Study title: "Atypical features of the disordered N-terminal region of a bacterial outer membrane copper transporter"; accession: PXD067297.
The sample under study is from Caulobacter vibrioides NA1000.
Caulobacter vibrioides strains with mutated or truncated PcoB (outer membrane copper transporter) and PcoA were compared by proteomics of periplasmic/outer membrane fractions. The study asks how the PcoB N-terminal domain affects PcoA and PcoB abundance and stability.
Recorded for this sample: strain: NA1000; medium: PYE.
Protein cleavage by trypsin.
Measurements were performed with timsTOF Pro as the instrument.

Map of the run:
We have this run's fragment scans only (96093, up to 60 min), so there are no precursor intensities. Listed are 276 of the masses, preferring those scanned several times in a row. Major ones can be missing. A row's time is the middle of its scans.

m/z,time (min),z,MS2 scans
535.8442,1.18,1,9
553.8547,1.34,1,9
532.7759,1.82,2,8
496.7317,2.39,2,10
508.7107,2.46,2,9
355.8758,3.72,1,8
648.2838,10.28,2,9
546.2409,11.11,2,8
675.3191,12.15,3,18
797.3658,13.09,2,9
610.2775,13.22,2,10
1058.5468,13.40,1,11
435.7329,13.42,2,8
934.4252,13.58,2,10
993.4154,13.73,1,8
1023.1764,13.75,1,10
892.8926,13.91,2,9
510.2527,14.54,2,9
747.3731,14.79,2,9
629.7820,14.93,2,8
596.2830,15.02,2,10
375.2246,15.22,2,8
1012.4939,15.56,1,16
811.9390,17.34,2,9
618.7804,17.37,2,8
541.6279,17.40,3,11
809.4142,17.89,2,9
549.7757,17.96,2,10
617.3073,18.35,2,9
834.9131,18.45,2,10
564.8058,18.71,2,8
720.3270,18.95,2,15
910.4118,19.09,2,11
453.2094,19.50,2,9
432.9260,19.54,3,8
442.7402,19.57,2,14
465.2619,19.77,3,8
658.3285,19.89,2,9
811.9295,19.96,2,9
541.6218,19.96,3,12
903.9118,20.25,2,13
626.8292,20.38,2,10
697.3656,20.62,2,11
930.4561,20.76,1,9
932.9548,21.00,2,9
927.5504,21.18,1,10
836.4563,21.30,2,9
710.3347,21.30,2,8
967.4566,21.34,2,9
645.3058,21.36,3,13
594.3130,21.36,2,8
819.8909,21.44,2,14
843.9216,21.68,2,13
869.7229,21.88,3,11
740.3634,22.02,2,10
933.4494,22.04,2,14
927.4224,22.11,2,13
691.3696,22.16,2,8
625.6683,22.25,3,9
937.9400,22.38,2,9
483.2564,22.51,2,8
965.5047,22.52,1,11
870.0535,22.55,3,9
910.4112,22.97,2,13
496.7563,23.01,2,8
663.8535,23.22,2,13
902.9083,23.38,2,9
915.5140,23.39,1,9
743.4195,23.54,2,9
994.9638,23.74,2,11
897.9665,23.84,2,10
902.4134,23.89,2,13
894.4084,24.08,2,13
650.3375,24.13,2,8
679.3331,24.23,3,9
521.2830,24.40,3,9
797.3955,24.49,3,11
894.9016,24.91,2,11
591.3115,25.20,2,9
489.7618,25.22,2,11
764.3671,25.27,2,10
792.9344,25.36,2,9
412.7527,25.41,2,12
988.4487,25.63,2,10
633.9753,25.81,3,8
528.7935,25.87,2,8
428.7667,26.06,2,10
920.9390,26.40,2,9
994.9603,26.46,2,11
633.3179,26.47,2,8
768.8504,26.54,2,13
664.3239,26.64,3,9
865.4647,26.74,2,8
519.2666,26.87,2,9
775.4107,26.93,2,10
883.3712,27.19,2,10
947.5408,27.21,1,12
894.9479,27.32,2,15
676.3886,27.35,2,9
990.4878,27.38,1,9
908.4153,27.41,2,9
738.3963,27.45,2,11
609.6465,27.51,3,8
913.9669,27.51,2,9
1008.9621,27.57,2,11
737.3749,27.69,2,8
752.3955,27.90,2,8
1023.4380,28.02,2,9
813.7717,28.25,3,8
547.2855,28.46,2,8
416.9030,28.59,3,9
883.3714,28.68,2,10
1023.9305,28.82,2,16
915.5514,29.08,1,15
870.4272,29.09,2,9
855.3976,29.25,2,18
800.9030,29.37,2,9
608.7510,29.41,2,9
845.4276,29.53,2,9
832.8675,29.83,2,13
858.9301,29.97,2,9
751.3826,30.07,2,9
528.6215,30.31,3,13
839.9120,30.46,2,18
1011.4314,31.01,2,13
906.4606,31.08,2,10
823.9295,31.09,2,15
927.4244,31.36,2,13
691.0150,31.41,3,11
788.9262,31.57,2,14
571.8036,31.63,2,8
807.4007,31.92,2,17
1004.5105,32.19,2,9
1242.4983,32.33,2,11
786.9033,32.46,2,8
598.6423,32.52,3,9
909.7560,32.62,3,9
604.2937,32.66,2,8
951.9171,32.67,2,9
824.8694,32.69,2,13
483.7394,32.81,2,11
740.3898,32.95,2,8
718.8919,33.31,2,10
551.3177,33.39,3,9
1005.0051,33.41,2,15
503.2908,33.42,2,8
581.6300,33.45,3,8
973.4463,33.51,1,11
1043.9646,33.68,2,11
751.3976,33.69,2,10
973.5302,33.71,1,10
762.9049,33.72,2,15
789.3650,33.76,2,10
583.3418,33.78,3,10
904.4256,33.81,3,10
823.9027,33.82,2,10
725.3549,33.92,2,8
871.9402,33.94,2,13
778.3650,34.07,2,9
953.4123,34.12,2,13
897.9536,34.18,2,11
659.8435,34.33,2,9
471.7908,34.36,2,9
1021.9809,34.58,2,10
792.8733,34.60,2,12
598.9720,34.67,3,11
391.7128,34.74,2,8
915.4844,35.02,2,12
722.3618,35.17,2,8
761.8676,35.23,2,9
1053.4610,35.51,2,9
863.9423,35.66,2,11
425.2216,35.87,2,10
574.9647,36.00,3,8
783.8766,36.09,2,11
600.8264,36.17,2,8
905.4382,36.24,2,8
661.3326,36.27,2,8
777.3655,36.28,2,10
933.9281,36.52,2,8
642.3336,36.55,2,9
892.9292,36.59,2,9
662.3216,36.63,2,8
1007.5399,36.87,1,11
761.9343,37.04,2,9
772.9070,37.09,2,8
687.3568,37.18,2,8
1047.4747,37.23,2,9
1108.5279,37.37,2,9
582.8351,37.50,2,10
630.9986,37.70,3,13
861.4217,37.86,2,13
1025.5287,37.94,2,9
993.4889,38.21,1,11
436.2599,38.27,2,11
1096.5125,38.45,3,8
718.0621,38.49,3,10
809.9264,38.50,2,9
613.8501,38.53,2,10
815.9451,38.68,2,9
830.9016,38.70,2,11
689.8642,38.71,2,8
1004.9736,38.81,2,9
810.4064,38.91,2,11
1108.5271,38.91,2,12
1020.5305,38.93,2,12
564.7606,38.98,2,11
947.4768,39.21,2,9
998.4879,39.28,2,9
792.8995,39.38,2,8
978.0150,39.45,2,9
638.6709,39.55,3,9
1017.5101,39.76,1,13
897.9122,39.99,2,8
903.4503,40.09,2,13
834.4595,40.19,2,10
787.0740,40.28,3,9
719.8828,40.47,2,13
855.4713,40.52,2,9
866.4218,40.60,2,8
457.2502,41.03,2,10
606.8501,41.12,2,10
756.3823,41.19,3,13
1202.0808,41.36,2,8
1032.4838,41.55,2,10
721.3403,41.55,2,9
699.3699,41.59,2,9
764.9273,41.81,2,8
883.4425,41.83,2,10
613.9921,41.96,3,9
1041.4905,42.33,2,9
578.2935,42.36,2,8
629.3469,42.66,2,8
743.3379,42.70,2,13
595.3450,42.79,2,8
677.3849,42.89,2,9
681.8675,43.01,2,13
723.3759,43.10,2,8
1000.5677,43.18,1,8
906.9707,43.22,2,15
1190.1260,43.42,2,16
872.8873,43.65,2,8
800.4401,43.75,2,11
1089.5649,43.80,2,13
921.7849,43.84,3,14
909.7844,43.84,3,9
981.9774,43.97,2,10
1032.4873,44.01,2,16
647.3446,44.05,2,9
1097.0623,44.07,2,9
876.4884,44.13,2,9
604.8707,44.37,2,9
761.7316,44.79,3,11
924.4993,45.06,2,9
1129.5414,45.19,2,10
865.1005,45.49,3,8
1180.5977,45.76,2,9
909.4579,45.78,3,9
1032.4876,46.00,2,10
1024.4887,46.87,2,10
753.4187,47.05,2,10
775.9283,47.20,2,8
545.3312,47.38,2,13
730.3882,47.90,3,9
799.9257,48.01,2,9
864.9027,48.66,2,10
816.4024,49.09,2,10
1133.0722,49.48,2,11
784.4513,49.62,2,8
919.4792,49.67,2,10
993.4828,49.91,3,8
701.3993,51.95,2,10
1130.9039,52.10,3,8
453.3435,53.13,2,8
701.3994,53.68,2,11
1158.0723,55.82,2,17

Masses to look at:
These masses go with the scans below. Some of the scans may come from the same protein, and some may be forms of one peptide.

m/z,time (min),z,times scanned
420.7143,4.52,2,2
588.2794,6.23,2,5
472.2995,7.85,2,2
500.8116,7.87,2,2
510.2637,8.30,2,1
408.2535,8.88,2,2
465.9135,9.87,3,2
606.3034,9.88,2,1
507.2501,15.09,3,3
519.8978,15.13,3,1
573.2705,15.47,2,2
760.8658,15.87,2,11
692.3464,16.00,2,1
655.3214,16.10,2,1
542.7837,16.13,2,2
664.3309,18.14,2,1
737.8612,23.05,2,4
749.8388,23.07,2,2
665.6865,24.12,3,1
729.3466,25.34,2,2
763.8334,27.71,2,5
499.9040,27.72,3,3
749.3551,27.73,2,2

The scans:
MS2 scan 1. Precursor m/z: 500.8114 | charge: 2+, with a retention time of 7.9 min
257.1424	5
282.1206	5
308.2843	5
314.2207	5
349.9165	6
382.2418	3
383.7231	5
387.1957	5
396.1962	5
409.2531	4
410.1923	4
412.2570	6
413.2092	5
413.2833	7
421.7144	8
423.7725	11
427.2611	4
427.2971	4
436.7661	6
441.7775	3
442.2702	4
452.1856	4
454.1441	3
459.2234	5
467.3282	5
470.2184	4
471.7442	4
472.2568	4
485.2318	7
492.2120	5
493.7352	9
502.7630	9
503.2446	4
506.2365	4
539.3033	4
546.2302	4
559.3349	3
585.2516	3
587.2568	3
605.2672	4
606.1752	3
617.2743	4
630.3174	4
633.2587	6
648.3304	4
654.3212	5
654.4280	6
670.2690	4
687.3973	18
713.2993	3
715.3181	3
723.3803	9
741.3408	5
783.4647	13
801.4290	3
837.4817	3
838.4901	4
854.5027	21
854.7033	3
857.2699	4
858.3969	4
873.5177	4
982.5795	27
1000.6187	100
What each peak is:
  559.3349 y5
  687.3973 y6
  436.7661 y7^2
  314.2207 b2
  442.2702 b3
  654.4280 b5
  783.4647 b6
  854.5027 b7
  383.7231 b6-NH3^2
  837.4817 b7-NH3
Plausible peptides:
1. KK(+57.02)QLVEAK, probability 40%
2. K(+57.02)KQLVEAK, probability 5%
3. other, probability 55%
The site of the modification is ambiguous.

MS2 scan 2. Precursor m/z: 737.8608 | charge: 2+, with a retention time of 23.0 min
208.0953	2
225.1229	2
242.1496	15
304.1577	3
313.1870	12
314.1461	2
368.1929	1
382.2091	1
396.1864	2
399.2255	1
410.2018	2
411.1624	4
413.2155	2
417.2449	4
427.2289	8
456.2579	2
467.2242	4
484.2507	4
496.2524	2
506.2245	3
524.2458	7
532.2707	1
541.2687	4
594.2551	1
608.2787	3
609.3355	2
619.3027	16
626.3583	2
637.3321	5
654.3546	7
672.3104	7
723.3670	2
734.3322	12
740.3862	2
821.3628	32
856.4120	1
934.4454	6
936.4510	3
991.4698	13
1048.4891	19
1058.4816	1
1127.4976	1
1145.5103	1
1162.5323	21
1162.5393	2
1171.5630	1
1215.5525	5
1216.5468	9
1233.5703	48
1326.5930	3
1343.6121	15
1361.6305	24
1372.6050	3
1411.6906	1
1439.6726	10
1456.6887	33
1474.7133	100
What each peak is:
  304.1577 y2
  417.2449 y3
  532.2707 y4
  619.3027 y5
  734.3322 y6
  821.3628 y7
  934.4454 y8
  991.4698 y9
  1048.4891 y10
  1162.5323 y11
  1233.5703 y12
  1361.6305 y13
  242.1496 b2
  313.1870 b3
  427.2289 b4
  484.2507 b5
  541.2687 b6
  654.3546 b7
  856.4120 b9
  1058.4816 b11
  1171.5630 b12
  1145.5103 y11-NH3
  1215.5525 y12-H2O
  1216.5468 y12-NH3
  608.2787 y12-H2O^2
  1343.6121 y13-H2O
  672.3104 y13-H2O^2
  225.1229 b2-NH3
  410.2018 b4-NH3
  467.2242 b5-NH3
  524.2458 b6-NH3
  637.3321 b7-NH3
  456.2579 a5
  626.3583 a7
  1474.7133 prec
  314.1461 QAN internal
Plausible peptides:
1. IQANGGLSDSDIER, probability 99%

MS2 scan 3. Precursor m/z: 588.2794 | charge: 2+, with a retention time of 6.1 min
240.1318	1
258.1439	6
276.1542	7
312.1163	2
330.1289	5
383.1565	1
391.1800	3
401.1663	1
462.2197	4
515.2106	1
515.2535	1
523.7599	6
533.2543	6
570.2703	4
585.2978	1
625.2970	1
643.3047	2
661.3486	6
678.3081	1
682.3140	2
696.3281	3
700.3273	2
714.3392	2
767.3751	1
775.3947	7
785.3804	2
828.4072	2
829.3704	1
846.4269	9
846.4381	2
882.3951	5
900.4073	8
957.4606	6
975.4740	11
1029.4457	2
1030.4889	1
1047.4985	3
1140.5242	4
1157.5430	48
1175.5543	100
What each peak is:
  276.1542 y2
  391.1800 y3
  462.2197 y4
  533.2543 y5
  661.3486 y6
  775.3947 y7
  846.4269 y8
  975.4740 y9
  523.7599 y10^2
  330.1289 b3
  401.1663 b4
  515.2106 b5
  643.3047 b6
  714.3392 b7
  785.3804 b8
  900.4073 b9
  1029.4457 b10
  258.1439 y2-H2O
  515.2535 y5-H2O
  828.4072 y8-H2O
  957.4606 y9-H2O
  312.1163 b3-H2O
  383.1565 b4-H2O
  625.2970 b6-H2O
  696.3281 b7-H2O
  767.3751 b8-H2O
  882.3951 b9-H2O
  1175.5543 prec
Plausible peptides:
1. EAEANKAADEK, probability 99%

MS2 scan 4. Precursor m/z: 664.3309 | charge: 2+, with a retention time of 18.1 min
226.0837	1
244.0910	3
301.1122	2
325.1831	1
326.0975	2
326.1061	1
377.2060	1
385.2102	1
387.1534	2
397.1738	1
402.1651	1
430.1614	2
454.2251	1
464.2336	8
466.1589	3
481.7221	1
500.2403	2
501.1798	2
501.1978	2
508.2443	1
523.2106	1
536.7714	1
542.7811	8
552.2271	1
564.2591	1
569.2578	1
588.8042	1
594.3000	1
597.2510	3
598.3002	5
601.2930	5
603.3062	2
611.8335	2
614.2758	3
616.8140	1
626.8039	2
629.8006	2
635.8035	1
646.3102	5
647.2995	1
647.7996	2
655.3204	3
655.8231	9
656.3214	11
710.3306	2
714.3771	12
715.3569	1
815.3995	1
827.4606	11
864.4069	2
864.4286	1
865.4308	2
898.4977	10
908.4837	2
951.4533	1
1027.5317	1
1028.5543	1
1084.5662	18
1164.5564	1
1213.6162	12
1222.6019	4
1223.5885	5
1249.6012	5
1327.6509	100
What each peak is:
  377.2060 y3
  464.2336 y4
  601.2930 y5
  714.3771 y6
  827.4606 y7
  898.4977 y8
  1027.5317 y9
  1084.5662 y10
  542.7811 y10^2
  1213.6162 y11
  244.0910 b2
  301.1122 b3
  430.1614 b4
  501.1978 b5
  614.2758 b6
  864.4286 b8
  951.4533 b9
  598.3002 y11-H2O^2
  226.0837 b2-H2O
  597.2510 b6-NH3
  710.3306 b7-NH3
  655.3204 prec-H2O^2
  655.8231 prec-NH3^2
  1327.6509 prec
  387.1534 Q(+0.98)GEA internal
  656.3214 prec-NH3^2 13C
Plausible peptides:
1. NQ(+0.98)GEAILHSTEK, probability 85%
2. N(+0.98)QGEAILHSTEK, probability 15%
The site of the modification is ambiguous.

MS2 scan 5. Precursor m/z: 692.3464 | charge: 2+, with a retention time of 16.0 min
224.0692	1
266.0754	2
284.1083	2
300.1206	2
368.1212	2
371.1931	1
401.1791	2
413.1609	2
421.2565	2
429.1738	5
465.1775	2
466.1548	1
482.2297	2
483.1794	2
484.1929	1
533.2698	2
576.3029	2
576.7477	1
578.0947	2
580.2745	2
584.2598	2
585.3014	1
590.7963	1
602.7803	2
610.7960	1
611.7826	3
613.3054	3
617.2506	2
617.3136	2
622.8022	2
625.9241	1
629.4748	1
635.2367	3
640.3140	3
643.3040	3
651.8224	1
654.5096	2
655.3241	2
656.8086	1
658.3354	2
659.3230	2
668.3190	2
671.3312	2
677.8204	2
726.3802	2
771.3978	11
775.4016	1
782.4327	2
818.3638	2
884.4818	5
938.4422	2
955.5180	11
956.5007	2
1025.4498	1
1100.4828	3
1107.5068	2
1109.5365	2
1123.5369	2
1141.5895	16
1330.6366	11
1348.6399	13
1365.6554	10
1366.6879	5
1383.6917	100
What each peak is:
  771.3978 y6
  884.4818 y7
  955.5180 y8
  1141.5895 y10
  429.1738 b4
  613.3054 b6
  726.3802 b7
  640.3140 y5-H2O
  483.1794 b5-NH3
  401.1791 a4
  585.3014 a6
  1383.6917 prec
  371.1931 GEAI internal
  421.2565 ILH(+57.02) internal
Plausible peptides:
1. NQGEAILH(+57.02)STEK, probability 35%
2. other, probability 65%

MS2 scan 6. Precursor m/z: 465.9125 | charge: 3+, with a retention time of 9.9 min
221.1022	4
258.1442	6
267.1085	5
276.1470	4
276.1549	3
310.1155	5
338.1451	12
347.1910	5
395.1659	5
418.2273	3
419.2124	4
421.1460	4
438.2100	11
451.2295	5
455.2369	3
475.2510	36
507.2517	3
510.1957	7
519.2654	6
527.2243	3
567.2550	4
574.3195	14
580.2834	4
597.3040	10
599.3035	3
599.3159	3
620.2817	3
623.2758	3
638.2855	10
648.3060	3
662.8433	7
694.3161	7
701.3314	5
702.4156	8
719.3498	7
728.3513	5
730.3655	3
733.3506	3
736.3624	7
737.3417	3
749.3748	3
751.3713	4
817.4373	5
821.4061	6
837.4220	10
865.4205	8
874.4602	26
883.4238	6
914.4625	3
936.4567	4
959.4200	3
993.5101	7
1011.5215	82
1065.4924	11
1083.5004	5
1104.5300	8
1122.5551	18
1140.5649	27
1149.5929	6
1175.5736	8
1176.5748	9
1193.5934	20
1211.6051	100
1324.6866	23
What each peak is:
  276.1549 y2
  347.1910 y3
  418.2273 y4
  475.2510 y5
  574.3195 y6
  702.4156 y7
  817.4373 y8
  874.4602 y9
  1011.5215 y10
  1140.5649 y11
  1211.6051 y12
  1324.6866 y13
  662.8433 y13^2
  694.3161 b7
  258.1442 y2-H2O
  993.5101 y10-H2O
  1122.5551 y11-H2O
  1193.5934 y12-H2O
  597.3040 y12-H2O^2
  267.1085 EH internal
  310.1155 HGD internal
  338.1451 AEH internal
  395.1659 AEHG internal
  438.2100 HGDK internal
  451.2295 LAEH internal
Plausible peptides:
1. ALAEHGDKVGAAEK, probability 99%

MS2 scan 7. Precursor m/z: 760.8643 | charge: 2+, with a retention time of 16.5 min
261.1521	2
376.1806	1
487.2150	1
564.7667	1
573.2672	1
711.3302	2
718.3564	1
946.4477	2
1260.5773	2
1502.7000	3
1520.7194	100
What each peak is:
  261.1521 y2
  711.3302 y12^2
  376.1806 b3
  718.3564 b6
  946.4477 b8
  573.2672 b10^2
  1260.5773 b11
  487.2150 y4-NH3
  564.7667 b10-NH3^2
  1520.7194 prec
Plausible peptides:
1. VFQ(+0.98)GERPMAQDNK, probability 85%
2. other, probability 15%

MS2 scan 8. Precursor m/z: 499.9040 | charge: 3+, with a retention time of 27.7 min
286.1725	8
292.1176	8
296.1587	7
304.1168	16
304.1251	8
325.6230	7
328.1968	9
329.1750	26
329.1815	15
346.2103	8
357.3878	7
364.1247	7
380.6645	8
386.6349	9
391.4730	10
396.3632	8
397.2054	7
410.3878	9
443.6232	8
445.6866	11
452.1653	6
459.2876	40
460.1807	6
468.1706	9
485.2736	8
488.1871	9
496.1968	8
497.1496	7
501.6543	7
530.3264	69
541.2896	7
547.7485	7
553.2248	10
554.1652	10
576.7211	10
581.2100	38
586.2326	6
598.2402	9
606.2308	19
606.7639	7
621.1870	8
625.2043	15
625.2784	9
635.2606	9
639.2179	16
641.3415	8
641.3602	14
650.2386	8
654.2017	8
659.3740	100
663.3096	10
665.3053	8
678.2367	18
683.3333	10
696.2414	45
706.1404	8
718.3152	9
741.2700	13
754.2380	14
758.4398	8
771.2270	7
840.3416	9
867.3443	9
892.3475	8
What each peak is:
  346.2103 y3
  459.2876 y4
  530.3264 y5
  659.3740 y6
  758.4398 y7
  606.7639 y11^2
  663.3096 y12^2
  286.1725 b3
  328.1968 y3-H2O
  329.1815 y3-NH3
  641.3602 y6-H2O
  397.2054 b4-H2O
Plausible peptides:
1. TALEGEDVEAIQAK with an aluminium ion in place of three protons (+23.958 Da) (unlocalised), probability 90%

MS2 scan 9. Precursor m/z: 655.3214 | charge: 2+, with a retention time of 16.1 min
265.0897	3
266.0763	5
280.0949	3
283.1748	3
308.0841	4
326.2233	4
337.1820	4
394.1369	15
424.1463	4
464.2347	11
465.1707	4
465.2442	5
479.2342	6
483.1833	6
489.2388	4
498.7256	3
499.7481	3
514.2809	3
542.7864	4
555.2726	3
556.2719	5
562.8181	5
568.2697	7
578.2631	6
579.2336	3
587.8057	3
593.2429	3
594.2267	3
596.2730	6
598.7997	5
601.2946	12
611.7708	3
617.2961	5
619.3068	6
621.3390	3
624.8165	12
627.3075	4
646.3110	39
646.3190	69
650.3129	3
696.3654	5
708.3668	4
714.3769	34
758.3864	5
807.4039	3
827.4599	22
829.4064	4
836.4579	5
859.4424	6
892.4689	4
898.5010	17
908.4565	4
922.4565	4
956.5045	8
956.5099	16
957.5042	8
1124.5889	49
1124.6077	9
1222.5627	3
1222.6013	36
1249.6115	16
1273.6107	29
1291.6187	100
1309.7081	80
Compared with scan 4, the neutral mass is about 18.02 Da lighter. Shared peaks include scan 4's y4, y5, y6, y7, y8 and y10^2. Shifted by that mass: that scan's b5 to 483.1833.
What each peak is:
  464.2347 y4
  601.2946 y5
  714.3769 y6
  827.4599 y7
  898.5010 y8
  514.2809 y9^2
  542.7864 y10^2
  483.1833 b5
  596.2730 b6
  696.3654 y6-H2O
  265.0897 b3-H2O
  266.0763 b3-NH3
  394.1369 b4-H2O
  465.1707 b5-H2O
  578.2631 b6-H2O
  568.2697 a6
  646.3190 prec-H2O^2
Plausible peptides:
1. N(-17.03)QGEAILHSTEK, probability 55%
2. NQ(-17.03)GEAILHSTEK, probability 20%
3. other, probability 25%
The site of the modification is ambiguous.

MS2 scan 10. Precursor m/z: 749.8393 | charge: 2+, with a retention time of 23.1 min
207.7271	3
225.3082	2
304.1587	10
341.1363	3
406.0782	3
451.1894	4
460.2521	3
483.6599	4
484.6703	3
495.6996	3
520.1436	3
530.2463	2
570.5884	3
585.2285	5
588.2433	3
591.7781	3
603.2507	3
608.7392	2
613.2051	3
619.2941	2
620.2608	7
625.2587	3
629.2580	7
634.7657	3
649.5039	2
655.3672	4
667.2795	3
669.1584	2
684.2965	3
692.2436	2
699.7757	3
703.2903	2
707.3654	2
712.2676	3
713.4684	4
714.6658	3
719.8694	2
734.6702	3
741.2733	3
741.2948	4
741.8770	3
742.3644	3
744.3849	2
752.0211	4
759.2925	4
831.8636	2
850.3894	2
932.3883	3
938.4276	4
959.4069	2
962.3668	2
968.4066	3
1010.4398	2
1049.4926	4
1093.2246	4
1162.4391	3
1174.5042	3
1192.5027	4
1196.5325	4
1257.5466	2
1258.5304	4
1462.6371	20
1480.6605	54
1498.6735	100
What each peak is: nothing assigned
Plausible peptides: none found

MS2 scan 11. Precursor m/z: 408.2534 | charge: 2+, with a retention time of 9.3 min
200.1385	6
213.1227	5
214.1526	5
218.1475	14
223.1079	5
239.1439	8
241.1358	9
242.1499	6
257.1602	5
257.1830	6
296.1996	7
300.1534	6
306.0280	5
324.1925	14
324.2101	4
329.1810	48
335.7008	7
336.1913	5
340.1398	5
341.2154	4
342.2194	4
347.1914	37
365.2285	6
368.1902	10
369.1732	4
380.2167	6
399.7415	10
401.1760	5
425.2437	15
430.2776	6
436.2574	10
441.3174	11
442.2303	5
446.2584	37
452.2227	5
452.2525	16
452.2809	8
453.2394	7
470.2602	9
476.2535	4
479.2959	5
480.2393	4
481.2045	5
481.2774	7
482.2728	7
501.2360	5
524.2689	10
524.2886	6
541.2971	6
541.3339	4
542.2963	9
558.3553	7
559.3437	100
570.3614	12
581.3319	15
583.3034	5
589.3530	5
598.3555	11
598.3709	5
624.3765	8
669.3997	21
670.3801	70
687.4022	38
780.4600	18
What each peak is:
  218.1475 y2
  347.1914 y3
  446.2584 y4
  559.3437 y5
  687.4022 y6
  257.1602 b2
  598.3555 b5
  200.1385 y2-H2O
  329.1810 y3-H2O
  541.3339 y5-H2O
  670.3801 y6-NH3
  452.2809 b4-NH3
  581.3319 b5-NH3
  570.3614 a5
  399.7415 prec-NH3^2
  214.1526 QL-CO internal
  242.1499 QL internal
  300.1534 VEA internal
  341.2154 QLV internal
  470.2602 QLVE internal
Plausible peptides:
1. KQLVEAK, probability 99%

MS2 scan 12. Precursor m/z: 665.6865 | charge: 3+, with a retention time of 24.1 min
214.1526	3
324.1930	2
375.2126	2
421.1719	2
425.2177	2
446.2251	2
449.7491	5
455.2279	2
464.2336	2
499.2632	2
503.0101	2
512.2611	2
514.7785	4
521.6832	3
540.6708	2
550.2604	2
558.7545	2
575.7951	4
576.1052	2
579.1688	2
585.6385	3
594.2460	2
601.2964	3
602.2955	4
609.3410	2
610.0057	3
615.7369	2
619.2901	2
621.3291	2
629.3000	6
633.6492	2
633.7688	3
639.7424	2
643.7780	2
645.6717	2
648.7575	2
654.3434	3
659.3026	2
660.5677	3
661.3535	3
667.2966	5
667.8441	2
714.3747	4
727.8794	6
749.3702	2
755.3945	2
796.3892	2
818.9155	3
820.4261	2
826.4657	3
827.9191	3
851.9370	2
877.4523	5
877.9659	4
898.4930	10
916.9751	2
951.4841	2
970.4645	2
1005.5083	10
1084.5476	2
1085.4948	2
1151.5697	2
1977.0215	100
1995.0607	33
Against scan 4, this peptide measures about 667.39 Da heavier. Shared peaks include scan 4's y4, y5, y6, y8 and y10.
What each peak is:
  464.2336 y4
  601.2964 y5
  714.3747 y6
  898.4930 y8
  449.7491 y8^2
  1084.5476 y10
  727.8794 y13^2
  827.9191 y15^2
  877.4523 y16^2
  446.2251 y4-H2O
  818.9155 y15-H2O^2
  324.1930 b3-NH3
  951.4841 b9-NH3
  1151.5697 b11-NH3
  575.7951 b11-H2O^2
  851.9370 b16-NH3^2
  214.1526 a2
Plausible peptides:
1. QLVEAKNQGEAILHSTEK, probability 90%

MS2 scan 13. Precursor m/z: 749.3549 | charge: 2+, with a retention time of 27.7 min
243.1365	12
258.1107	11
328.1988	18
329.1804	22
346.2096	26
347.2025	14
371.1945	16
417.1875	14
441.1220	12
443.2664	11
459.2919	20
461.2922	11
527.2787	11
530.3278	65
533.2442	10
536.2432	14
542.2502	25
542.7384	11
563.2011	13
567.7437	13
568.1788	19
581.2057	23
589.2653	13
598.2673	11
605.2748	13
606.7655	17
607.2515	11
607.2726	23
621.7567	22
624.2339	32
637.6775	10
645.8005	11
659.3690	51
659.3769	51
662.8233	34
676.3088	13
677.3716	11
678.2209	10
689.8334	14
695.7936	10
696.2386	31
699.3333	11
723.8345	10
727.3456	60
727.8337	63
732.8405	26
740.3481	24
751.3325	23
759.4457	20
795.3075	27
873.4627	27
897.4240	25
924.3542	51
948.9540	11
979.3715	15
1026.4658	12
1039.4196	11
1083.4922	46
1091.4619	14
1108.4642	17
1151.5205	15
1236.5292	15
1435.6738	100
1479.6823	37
The same neutral mass as scan 8, in a different charge state and at about the same time. Shared peaks include that scan's y3, y4, y5, y6 and y11^2.
What each peak is:
  346.2096 y3
  459.2919 y4
  530.3278 y5
  659.3690 y6
  873.4627 y8
  1026.4658 y9
  1083.4922 y10
  542.2502 y10^2
  606.7655 y11^2
  1039.4196 b10
  328.1988 y3-H2O
  329.1804 y3-NH3
  533.2442 y10-H2O^2
  598.2673 y11-NH3^2
  689.8334 y13-H2O^2
  740.3481 prec-H2O^2
  371.1945 ALEG internal
  607.2726 y11^2 13C
Plausible peptides:
1. TALEGEDVEAIQAK, carrying an aluminium ion in place of three protons (+23.958 Da) at an undetermined site, probability 90%

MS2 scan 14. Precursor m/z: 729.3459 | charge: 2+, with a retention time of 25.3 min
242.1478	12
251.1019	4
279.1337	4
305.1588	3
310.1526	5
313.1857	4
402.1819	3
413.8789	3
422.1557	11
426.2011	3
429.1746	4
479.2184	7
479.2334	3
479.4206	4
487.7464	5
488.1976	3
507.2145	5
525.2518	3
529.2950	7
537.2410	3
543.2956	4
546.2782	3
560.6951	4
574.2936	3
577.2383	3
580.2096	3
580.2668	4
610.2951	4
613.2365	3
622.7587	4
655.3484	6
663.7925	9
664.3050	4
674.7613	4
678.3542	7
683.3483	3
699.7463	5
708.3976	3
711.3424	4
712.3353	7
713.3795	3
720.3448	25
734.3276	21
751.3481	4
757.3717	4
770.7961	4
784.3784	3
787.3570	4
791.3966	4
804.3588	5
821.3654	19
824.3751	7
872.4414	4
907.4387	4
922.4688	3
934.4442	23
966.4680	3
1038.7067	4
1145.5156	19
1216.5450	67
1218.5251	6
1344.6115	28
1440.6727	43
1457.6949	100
What each peak is:
  734.3276 y6
  821.3654 y7
  934.4442 y8
  1145.5156 y11
  1216.5450 y12
  1344.6115 y13
  242.1478 b2
  313.1857 b3
  402.1819 y7-H2O^2
  663.7925 y13-H2O^2
  507.2145 b6-NH3
  720.3448 prec-H2O^2
Plausible peptides:
1. IQAN(-17.03)GGLSDSDIER, probability 40%
2. other, probability 60%

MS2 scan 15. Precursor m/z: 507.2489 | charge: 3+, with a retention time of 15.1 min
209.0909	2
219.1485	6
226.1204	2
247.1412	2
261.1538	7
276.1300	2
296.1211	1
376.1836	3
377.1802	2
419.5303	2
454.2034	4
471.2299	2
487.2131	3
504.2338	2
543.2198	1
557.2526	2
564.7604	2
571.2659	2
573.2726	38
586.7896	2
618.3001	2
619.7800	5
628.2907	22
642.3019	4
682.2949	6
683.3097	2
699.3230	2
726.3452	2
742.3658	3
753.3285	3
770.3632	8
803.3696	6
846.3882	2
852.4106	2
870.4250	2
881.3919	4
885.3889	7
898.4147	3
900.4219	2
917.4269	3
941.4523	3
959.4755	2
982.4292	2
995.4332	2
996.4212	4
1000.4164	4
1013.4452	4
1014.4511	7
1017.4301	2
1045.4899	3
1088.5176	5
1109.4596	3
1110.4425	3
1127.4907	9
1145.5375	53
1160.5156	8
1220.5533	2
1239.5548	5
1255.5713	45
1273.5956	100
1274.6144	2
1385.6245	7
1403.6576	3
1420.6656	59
What each peak is:
  261.1538 y2
  376.1836 y3
  803.3696 y7
  959.4755 y8
  1088.5176 y9
  1145.5375 y10
  573.2726 y10^2
  1273.5956 y11
  1420.6656 y12
  247.1412 b2
  487.2131 y4-NH3
  941.4523 y8-H2O
  471.2299 y8-H2O^2
  564.7604 y10-NH3^2
  1255.5713 y11-H2O
  628.2907 y11-H2O^2
  219.1485 a2
  543.2198 PMAQD internal
Plausible peptides:
1. VFQGERPMAQDNK, probability 99%

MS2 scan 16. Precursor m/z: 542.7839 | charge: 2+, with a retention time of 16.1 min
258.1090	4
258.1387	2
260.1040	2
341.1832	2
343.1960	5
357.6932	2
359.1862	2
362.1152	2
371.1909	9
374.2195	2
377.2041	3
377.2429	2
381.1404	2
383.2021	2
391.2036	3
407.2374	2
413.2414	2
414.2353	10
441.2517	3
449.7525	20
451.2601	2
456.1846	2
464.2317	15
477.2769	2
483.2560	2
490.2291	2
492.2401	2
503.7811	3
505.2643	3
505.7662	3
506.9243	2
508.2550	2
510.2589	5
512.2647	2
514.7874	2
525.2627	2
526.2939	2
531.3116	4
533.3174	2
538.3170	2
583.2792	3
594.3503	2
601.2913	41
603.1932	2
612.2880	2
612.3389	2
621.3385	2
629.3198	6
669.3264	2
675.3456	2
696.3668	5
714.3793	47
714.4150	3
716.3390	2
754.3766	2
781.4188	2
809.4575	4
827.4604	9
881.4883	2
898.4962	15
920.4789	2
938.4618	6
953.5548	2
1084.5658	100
Relative to scan 12, this peptide measures about 910.48 Da lighter. The peaks in common include that scan's y4, y5, y6, y8 and y8^2.
What each peak is:
  377.2041 y3
  464.2317 y4
  601.2913 y5
  714.3793 y6
  357.6932 y6^2
  827.4604 y7
  414.2353 y7^2
  898.4962 y8
  449.7525 y8^2
  258.1090 b3
  371.1909 b4
  621.3385 b6
  938.4618 b9
  359.1862 y3-H2O
  583.2792 y5-H2O
  696.3668 y6-H2O
  809.4575 y7-H2O
  881.4883 y8-NH3
  505.2643 y9-H2O^2
  505.7662 y9-NH3^2
  343.1960 a4
  1084.5658 prec
Plausible peptides:
1. GEAILHSTEK, probability 99%

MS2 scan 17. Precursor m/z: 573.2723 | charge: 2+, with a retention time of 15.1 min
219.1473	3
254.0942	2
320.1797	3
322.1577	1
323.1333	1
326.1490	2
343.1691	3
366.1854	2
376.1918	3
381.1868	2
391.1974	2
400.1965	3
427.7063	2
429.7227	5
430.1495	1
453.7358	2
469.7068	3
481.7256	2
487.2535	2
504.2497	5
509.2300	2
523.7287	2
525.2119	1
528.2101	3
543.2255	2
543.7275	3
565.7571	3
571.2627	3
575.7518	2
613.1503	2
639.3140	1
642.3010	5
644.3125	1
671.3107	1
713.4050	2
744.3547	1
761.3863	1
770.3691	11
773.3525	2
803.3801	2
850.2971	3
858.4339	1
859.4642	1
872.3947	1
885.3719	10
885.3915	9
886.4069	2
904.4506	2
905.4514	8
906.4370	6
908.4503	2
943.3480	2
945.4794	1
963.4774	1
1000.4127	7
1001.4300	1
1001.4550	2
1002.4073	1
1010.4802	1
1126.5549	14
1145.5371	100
Compared with scan 7, the neutral mass is about 375.18 Da lighter. Moved by the same mass: that scan's b6 to 343.1691 (b3 here), b8 to 571.2627 (b5 here), b11 to 885.3915 (b8 here).
What each peak is:
  504.2497 y4
  803.3801 y7
  343.1691 b3
  571.2627 b5
  642.3010 b6
  770.3691 b7
  885.3915 b8
  326.1490 b3-NH3
  1145.5371 prec
Plausible peptides:
1. GERPMAQDNK, probability 65%
2. other, probability 35%

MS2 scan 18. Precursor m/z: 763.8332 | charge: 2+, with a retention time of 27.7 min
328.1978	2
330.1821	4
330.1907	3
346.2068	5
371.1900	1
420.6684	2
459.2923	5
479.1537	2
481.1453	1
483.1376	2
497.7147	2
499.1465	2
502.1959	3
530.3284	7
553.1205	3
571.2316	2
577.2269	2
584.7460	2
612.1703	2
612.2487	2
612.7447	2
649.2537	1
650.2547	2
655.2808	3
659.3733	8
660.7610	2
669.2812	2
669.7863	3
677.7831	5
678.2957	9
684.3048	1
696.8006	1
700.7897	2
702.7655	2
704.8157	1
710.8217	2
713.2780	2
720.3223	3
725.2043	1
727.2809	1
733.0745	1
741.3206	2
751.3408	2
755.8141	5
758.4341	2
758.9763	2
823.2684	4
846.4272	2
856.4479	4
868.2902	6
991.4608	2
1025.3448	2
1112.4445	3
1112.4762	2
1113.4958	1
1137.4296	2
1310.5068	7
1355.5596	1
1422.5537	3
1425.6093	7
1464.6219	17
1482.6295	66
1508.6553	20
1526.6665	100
Against scan 13, the neutral mass is about 28.96 Da heavier. The peaks in common include that scan's y3, y4, y5 and y6. Moved by the same mass: scan 13's y10 to 1112.4445.
What each peak is:
  346.2068 y3
  459.2923 y4
  530.3284 y5
  659.3733 y6
  758.4341 y7
  1112.4445 y10
  677.7831 y12^2
  1425.6093 y13
  868.2902 b8
  328.1978 y3-H2O
  856.4479 y8-NH3
  612.2487 y11-H2O^2
  669.2812 y12-NH3^2
  612.7447 y11-H2O^2 13C
Plausible peptides:
1. TALEGEDVEAIQAK and an iron(III) ion in place of three protons (+52.911 Da), position not fixed by the fragments, probability 90%

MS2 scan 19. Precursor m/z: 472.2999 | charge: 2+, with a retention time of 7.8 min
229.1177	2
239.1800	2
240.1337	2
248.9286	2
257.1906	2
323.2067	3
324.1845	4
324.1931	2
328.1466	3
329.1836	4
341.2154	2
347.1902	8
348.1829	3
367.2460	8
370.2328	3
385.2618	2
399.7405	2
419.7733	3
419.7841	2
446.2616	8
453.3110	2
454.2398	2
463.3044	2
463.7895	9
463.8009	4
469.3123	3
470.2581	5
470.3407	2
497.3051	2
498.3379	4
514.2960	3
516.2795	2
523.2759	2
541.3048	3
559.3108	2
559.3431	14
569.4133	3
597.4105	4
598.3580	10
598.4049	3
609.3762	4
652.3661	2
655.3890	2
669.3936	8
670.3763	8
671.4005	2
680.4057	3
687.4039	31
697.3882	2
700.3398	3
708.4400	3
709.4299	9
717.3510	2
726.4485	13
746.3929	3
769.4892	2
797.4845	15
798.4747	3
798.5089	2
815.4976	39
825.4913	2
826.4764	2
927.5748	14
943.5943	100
Relative to scan 11, the neutral mass is about 128.09 Da heavier. Shared peaks include that scan's y3, y4, y5 and y6. Moved by the same mass: scan 11's b2 to 385.2618 (b3 here), b5 to 726.4485 (b6 here).
What each peak is:
  347.1902 y3
  446.2616 y4
  559.3431 y5
  687.4039 y6
  815.4976 y7
  385.2618 b3
  498.3379 b4
  597.4105 b5
  726.4485 b6
  797.4845 b7
  329.1836 y3-H2O
  669.3936 y6-H2O
  670.3763 y6-NH3
  798.4747 y7-NH3
  399.7405 y7-NH3^2
  367.2460 b3-H2O
  708.4400 b6-H2O
  709.4299 b6-NH3
  470.3407 a4
  569.4133 a5
  769.4892 a7
  463.7895 prec-NH3^2
  943.5943 prec
  229.1177 VE internal
  341.2154 QLV internal
  469.3123 KQLV internal
  470.2581 QLVE internal
Plausible peptides:
1. KKQLVEAK, probability 99%

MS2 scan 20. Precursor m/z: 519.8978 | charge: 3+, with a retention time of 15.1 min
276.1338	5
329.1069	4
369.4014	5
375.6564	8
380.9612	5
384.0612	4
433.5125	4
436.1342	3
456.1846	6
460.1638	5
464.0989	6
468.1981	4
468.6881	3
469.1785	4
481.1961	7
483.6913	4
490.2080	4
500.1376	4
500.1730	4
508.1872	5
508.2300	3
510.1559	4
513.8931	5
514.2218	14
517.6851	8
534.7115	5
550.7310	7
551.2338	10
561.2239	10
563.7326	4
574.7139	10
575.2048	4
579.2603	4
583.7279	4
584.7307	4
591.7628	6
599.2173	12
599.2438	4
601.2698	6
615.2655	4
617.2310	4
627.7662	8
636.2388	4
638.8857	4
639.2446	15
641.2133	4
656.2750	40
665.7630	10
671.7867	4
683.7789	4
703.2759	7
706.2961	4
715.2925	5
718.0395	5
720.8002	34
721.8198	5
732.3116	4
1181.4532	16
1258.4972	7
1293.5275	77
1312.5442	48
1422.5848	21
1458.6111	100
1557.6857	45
What each peak is:
  563.7326 y9^2
  656.2750 y11^2
  1458.6111 y12
  599.2173 b5
  591.7628 b10^2
  706.2961 b12^2
  583.7279 y10-NH3^2
  1293.5275 y11-H2O
  720.8002 y12-H2O^2
  483.6913 b8-NH3^2
  513.8931 prec-H2O^3
  514.2218 prec-NH3^3
  1557.6857 prec
  276.1338 FQ internal
Plausible peptides:
1. VFQGERPMAQDNK with a calcium ion in place of two protons (+37.947 Da); the site is not settled, probability 85%
2. other, probability 15%

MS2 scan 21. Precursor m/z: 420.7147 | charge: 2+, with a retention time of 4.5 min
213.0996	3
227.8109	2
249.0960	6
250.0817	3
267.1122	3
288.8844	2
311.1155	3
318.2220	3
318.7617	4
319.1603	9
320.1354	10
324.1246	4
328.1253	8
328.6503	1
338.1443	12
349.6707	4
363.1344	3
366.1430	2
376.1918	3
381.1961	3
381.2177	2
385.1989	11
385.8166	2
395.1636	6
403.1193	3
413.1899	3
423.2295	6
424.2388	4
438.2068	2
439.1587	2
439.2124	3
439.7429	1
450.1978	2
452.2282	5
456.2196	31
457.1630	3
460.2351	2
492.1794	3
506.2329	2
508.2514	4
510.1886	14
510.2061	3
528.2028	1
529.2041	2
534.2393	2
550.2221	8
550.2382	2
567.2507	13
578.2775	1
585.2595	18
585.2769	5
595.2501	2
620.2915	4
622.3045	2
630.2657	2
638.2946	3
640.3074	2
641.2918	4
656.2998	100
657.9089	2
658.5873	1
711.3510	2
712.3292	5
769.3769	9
Against scan 6, the neutral mass is about 555.30 Da lighter. Shifted by that mass: scan 6's y9 to 319.1603 (y3 here), y10 to 456.2196 (y4 here), y11 to 585.2595 (y5 here), y12 to 656.2998 (y6 here), y13 to 769.3769 (y7 here).
What each peak is:
  319.1603 y3
  456.2196 y4
  585.2595 y5
  656.2998 y6
  328.6503 y6^2
  769.3769 y7
  385.1989 y7^2
  438.2068 y4-H2O
  567.2507 y5-H2O
  638.2946 y6-H2O
  320.1354 y6-NH3^2
  376.1918 y7-H2O^2
  338.1443 AEH internal
  395.1636 AEHG internal
  439.1587 EHGD internal
Plausible peptides:
1. ALAEHGDK, probability 99%

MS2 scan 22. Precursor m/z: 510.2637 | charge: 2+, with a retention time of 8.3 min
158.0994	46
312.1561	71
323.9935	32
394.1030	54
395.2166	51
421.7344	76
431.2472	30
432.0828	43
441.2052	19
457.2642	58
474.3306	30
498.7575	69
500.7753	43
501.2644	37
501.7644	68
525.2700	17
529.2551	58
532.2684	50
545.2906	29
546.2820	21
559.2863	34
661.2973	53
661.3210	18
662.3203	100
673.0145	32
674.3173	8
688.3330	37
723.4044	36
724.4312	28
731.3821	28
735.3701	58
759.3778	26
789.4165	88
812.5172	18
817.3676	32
What each peak is:
  532.2684 y5
  661.3210 y6
  789.4165 y7
  395.2166 y7^2
  559.2863 b5
  688.3330 b6
  759.3778 b7
  731.3821 a7
  501.2644 prec-H2O^2
Plausible peptides:
1. MVKEAEANK, probability 99%

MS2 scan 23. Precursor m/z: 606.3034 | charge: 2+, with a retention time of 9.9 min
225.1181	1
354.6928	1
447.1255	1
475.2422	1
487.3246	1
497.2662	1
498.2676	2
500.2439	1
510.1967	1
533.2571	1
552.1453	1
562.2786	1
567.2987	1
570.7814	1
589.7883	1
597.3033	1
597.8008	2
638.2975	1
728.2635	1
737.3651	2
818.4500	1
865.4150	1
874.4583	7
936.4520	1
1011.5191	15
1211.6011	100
Against scan 6, this peptide measures about 184.12 Da lighter. Recurring here: scan 6's y5, y9 and y10. Shifted by that mass, divided by the ion's charge: scan 6's b7 to 510.1967 (b5 here), y13^2 to 570.7814 (y11^2 here).
What each peak is:
  475.2422 y5
  874.4583 y9
  1011.5191 y10
  570.7814 y11^2
  510.1967 b5
  638.2975 b6
  737.3651 b7
  865.4150 b9
  936.4520 b10
  533.2571 b11^2
  497.2662 y10-H2O^2
  562.2786 y11-NH3^2
  597.3033 prec-H2O^2
  597.8008 prec-NH3^2
  1211.6011 prec
Plausible peptides:
1. AEHGDKVGAAEK, probability 99%

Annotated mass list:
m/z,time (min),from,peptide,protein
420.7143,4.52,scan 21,ALAEHGDK,dnaK
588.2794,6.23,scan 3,EAEANKAADEK,dnaK
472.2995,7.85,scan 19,KKQLVEAK,dnaK
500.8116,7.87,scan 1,KK(+57.02)QLVEAK (only a guess),"dnaK, if the peptide is right"
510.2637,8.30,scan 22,MVKEAEANK,dnaK
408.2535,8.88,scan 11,KQLVEAK,dnaK
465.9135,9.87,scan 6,ALAEHGDKVGAAEK,dnaK
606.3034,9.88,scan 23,AEHGDKVGAAEK,dnaK
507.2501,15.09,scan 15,VFQGERPMAQDNK,dnaK
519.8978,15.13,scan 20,"VFQGERPMAQDNK, carrying a calcium ion in place of two protons (+37.947 Da) at an undetermined site",dnaK
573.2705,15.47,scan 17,GERPMAQDNK (uncertain),"dnaK, if the peptide is right"
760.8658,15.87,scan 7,VFQ(+0.98)GERPMAQDNK,dnaK
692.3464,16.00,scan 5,NQGEAILH(+57.02)STEK (only a guess),"dnaK, if the peptide is right"
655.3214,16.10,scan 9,N(-17.03)QGEAILHSTEK (uncertain),"dnaK, if the peptide is right"
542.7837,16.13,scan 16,GEAILHSTEK,dnaK
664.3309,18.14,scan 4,NQ(+0.98)GEAILHSTEK (site uncertain),dnaK
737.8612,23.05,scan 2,IQANGGLSDSDIER,dnaK
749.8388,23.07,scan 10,unassigned,-
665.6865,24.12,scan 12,QLVEAKNQGEAILHSTEK,dnaK
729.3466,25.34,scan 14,IQAN(-17.03)GGLSDSDIER (only a guess),"dnaK, if the peptide is right"
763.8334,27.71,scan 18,TALEGEDVEAIQAK with an iron(III) ion in place of three protons (+52.911 Da) (unlocalised),dnaK
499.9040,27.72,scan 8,"TALEGEDVEAIQAK plus an aluminium ion in place of three protons (+23.958 Da), site not determined",dnaK
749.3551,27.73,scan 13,"TALEGEDVEAIQAK, carrying an aluminium ion in place of three protons (+23.958 Da) at an undetermined site",dnaK

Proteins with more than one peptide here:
- Scans 2, 3, 4, 6, 7, 8, 11, 12, 13, 15, 16, 18, 19, 20, 21, 22 and 23: 13 peptides of Chaperone protein DnaK (dnaK, P20442). These scans cover residues 435-447, 496-557 and 569-582 of its 631 residues. Scans 1, 5, 9, 14 and 17 may belong here too.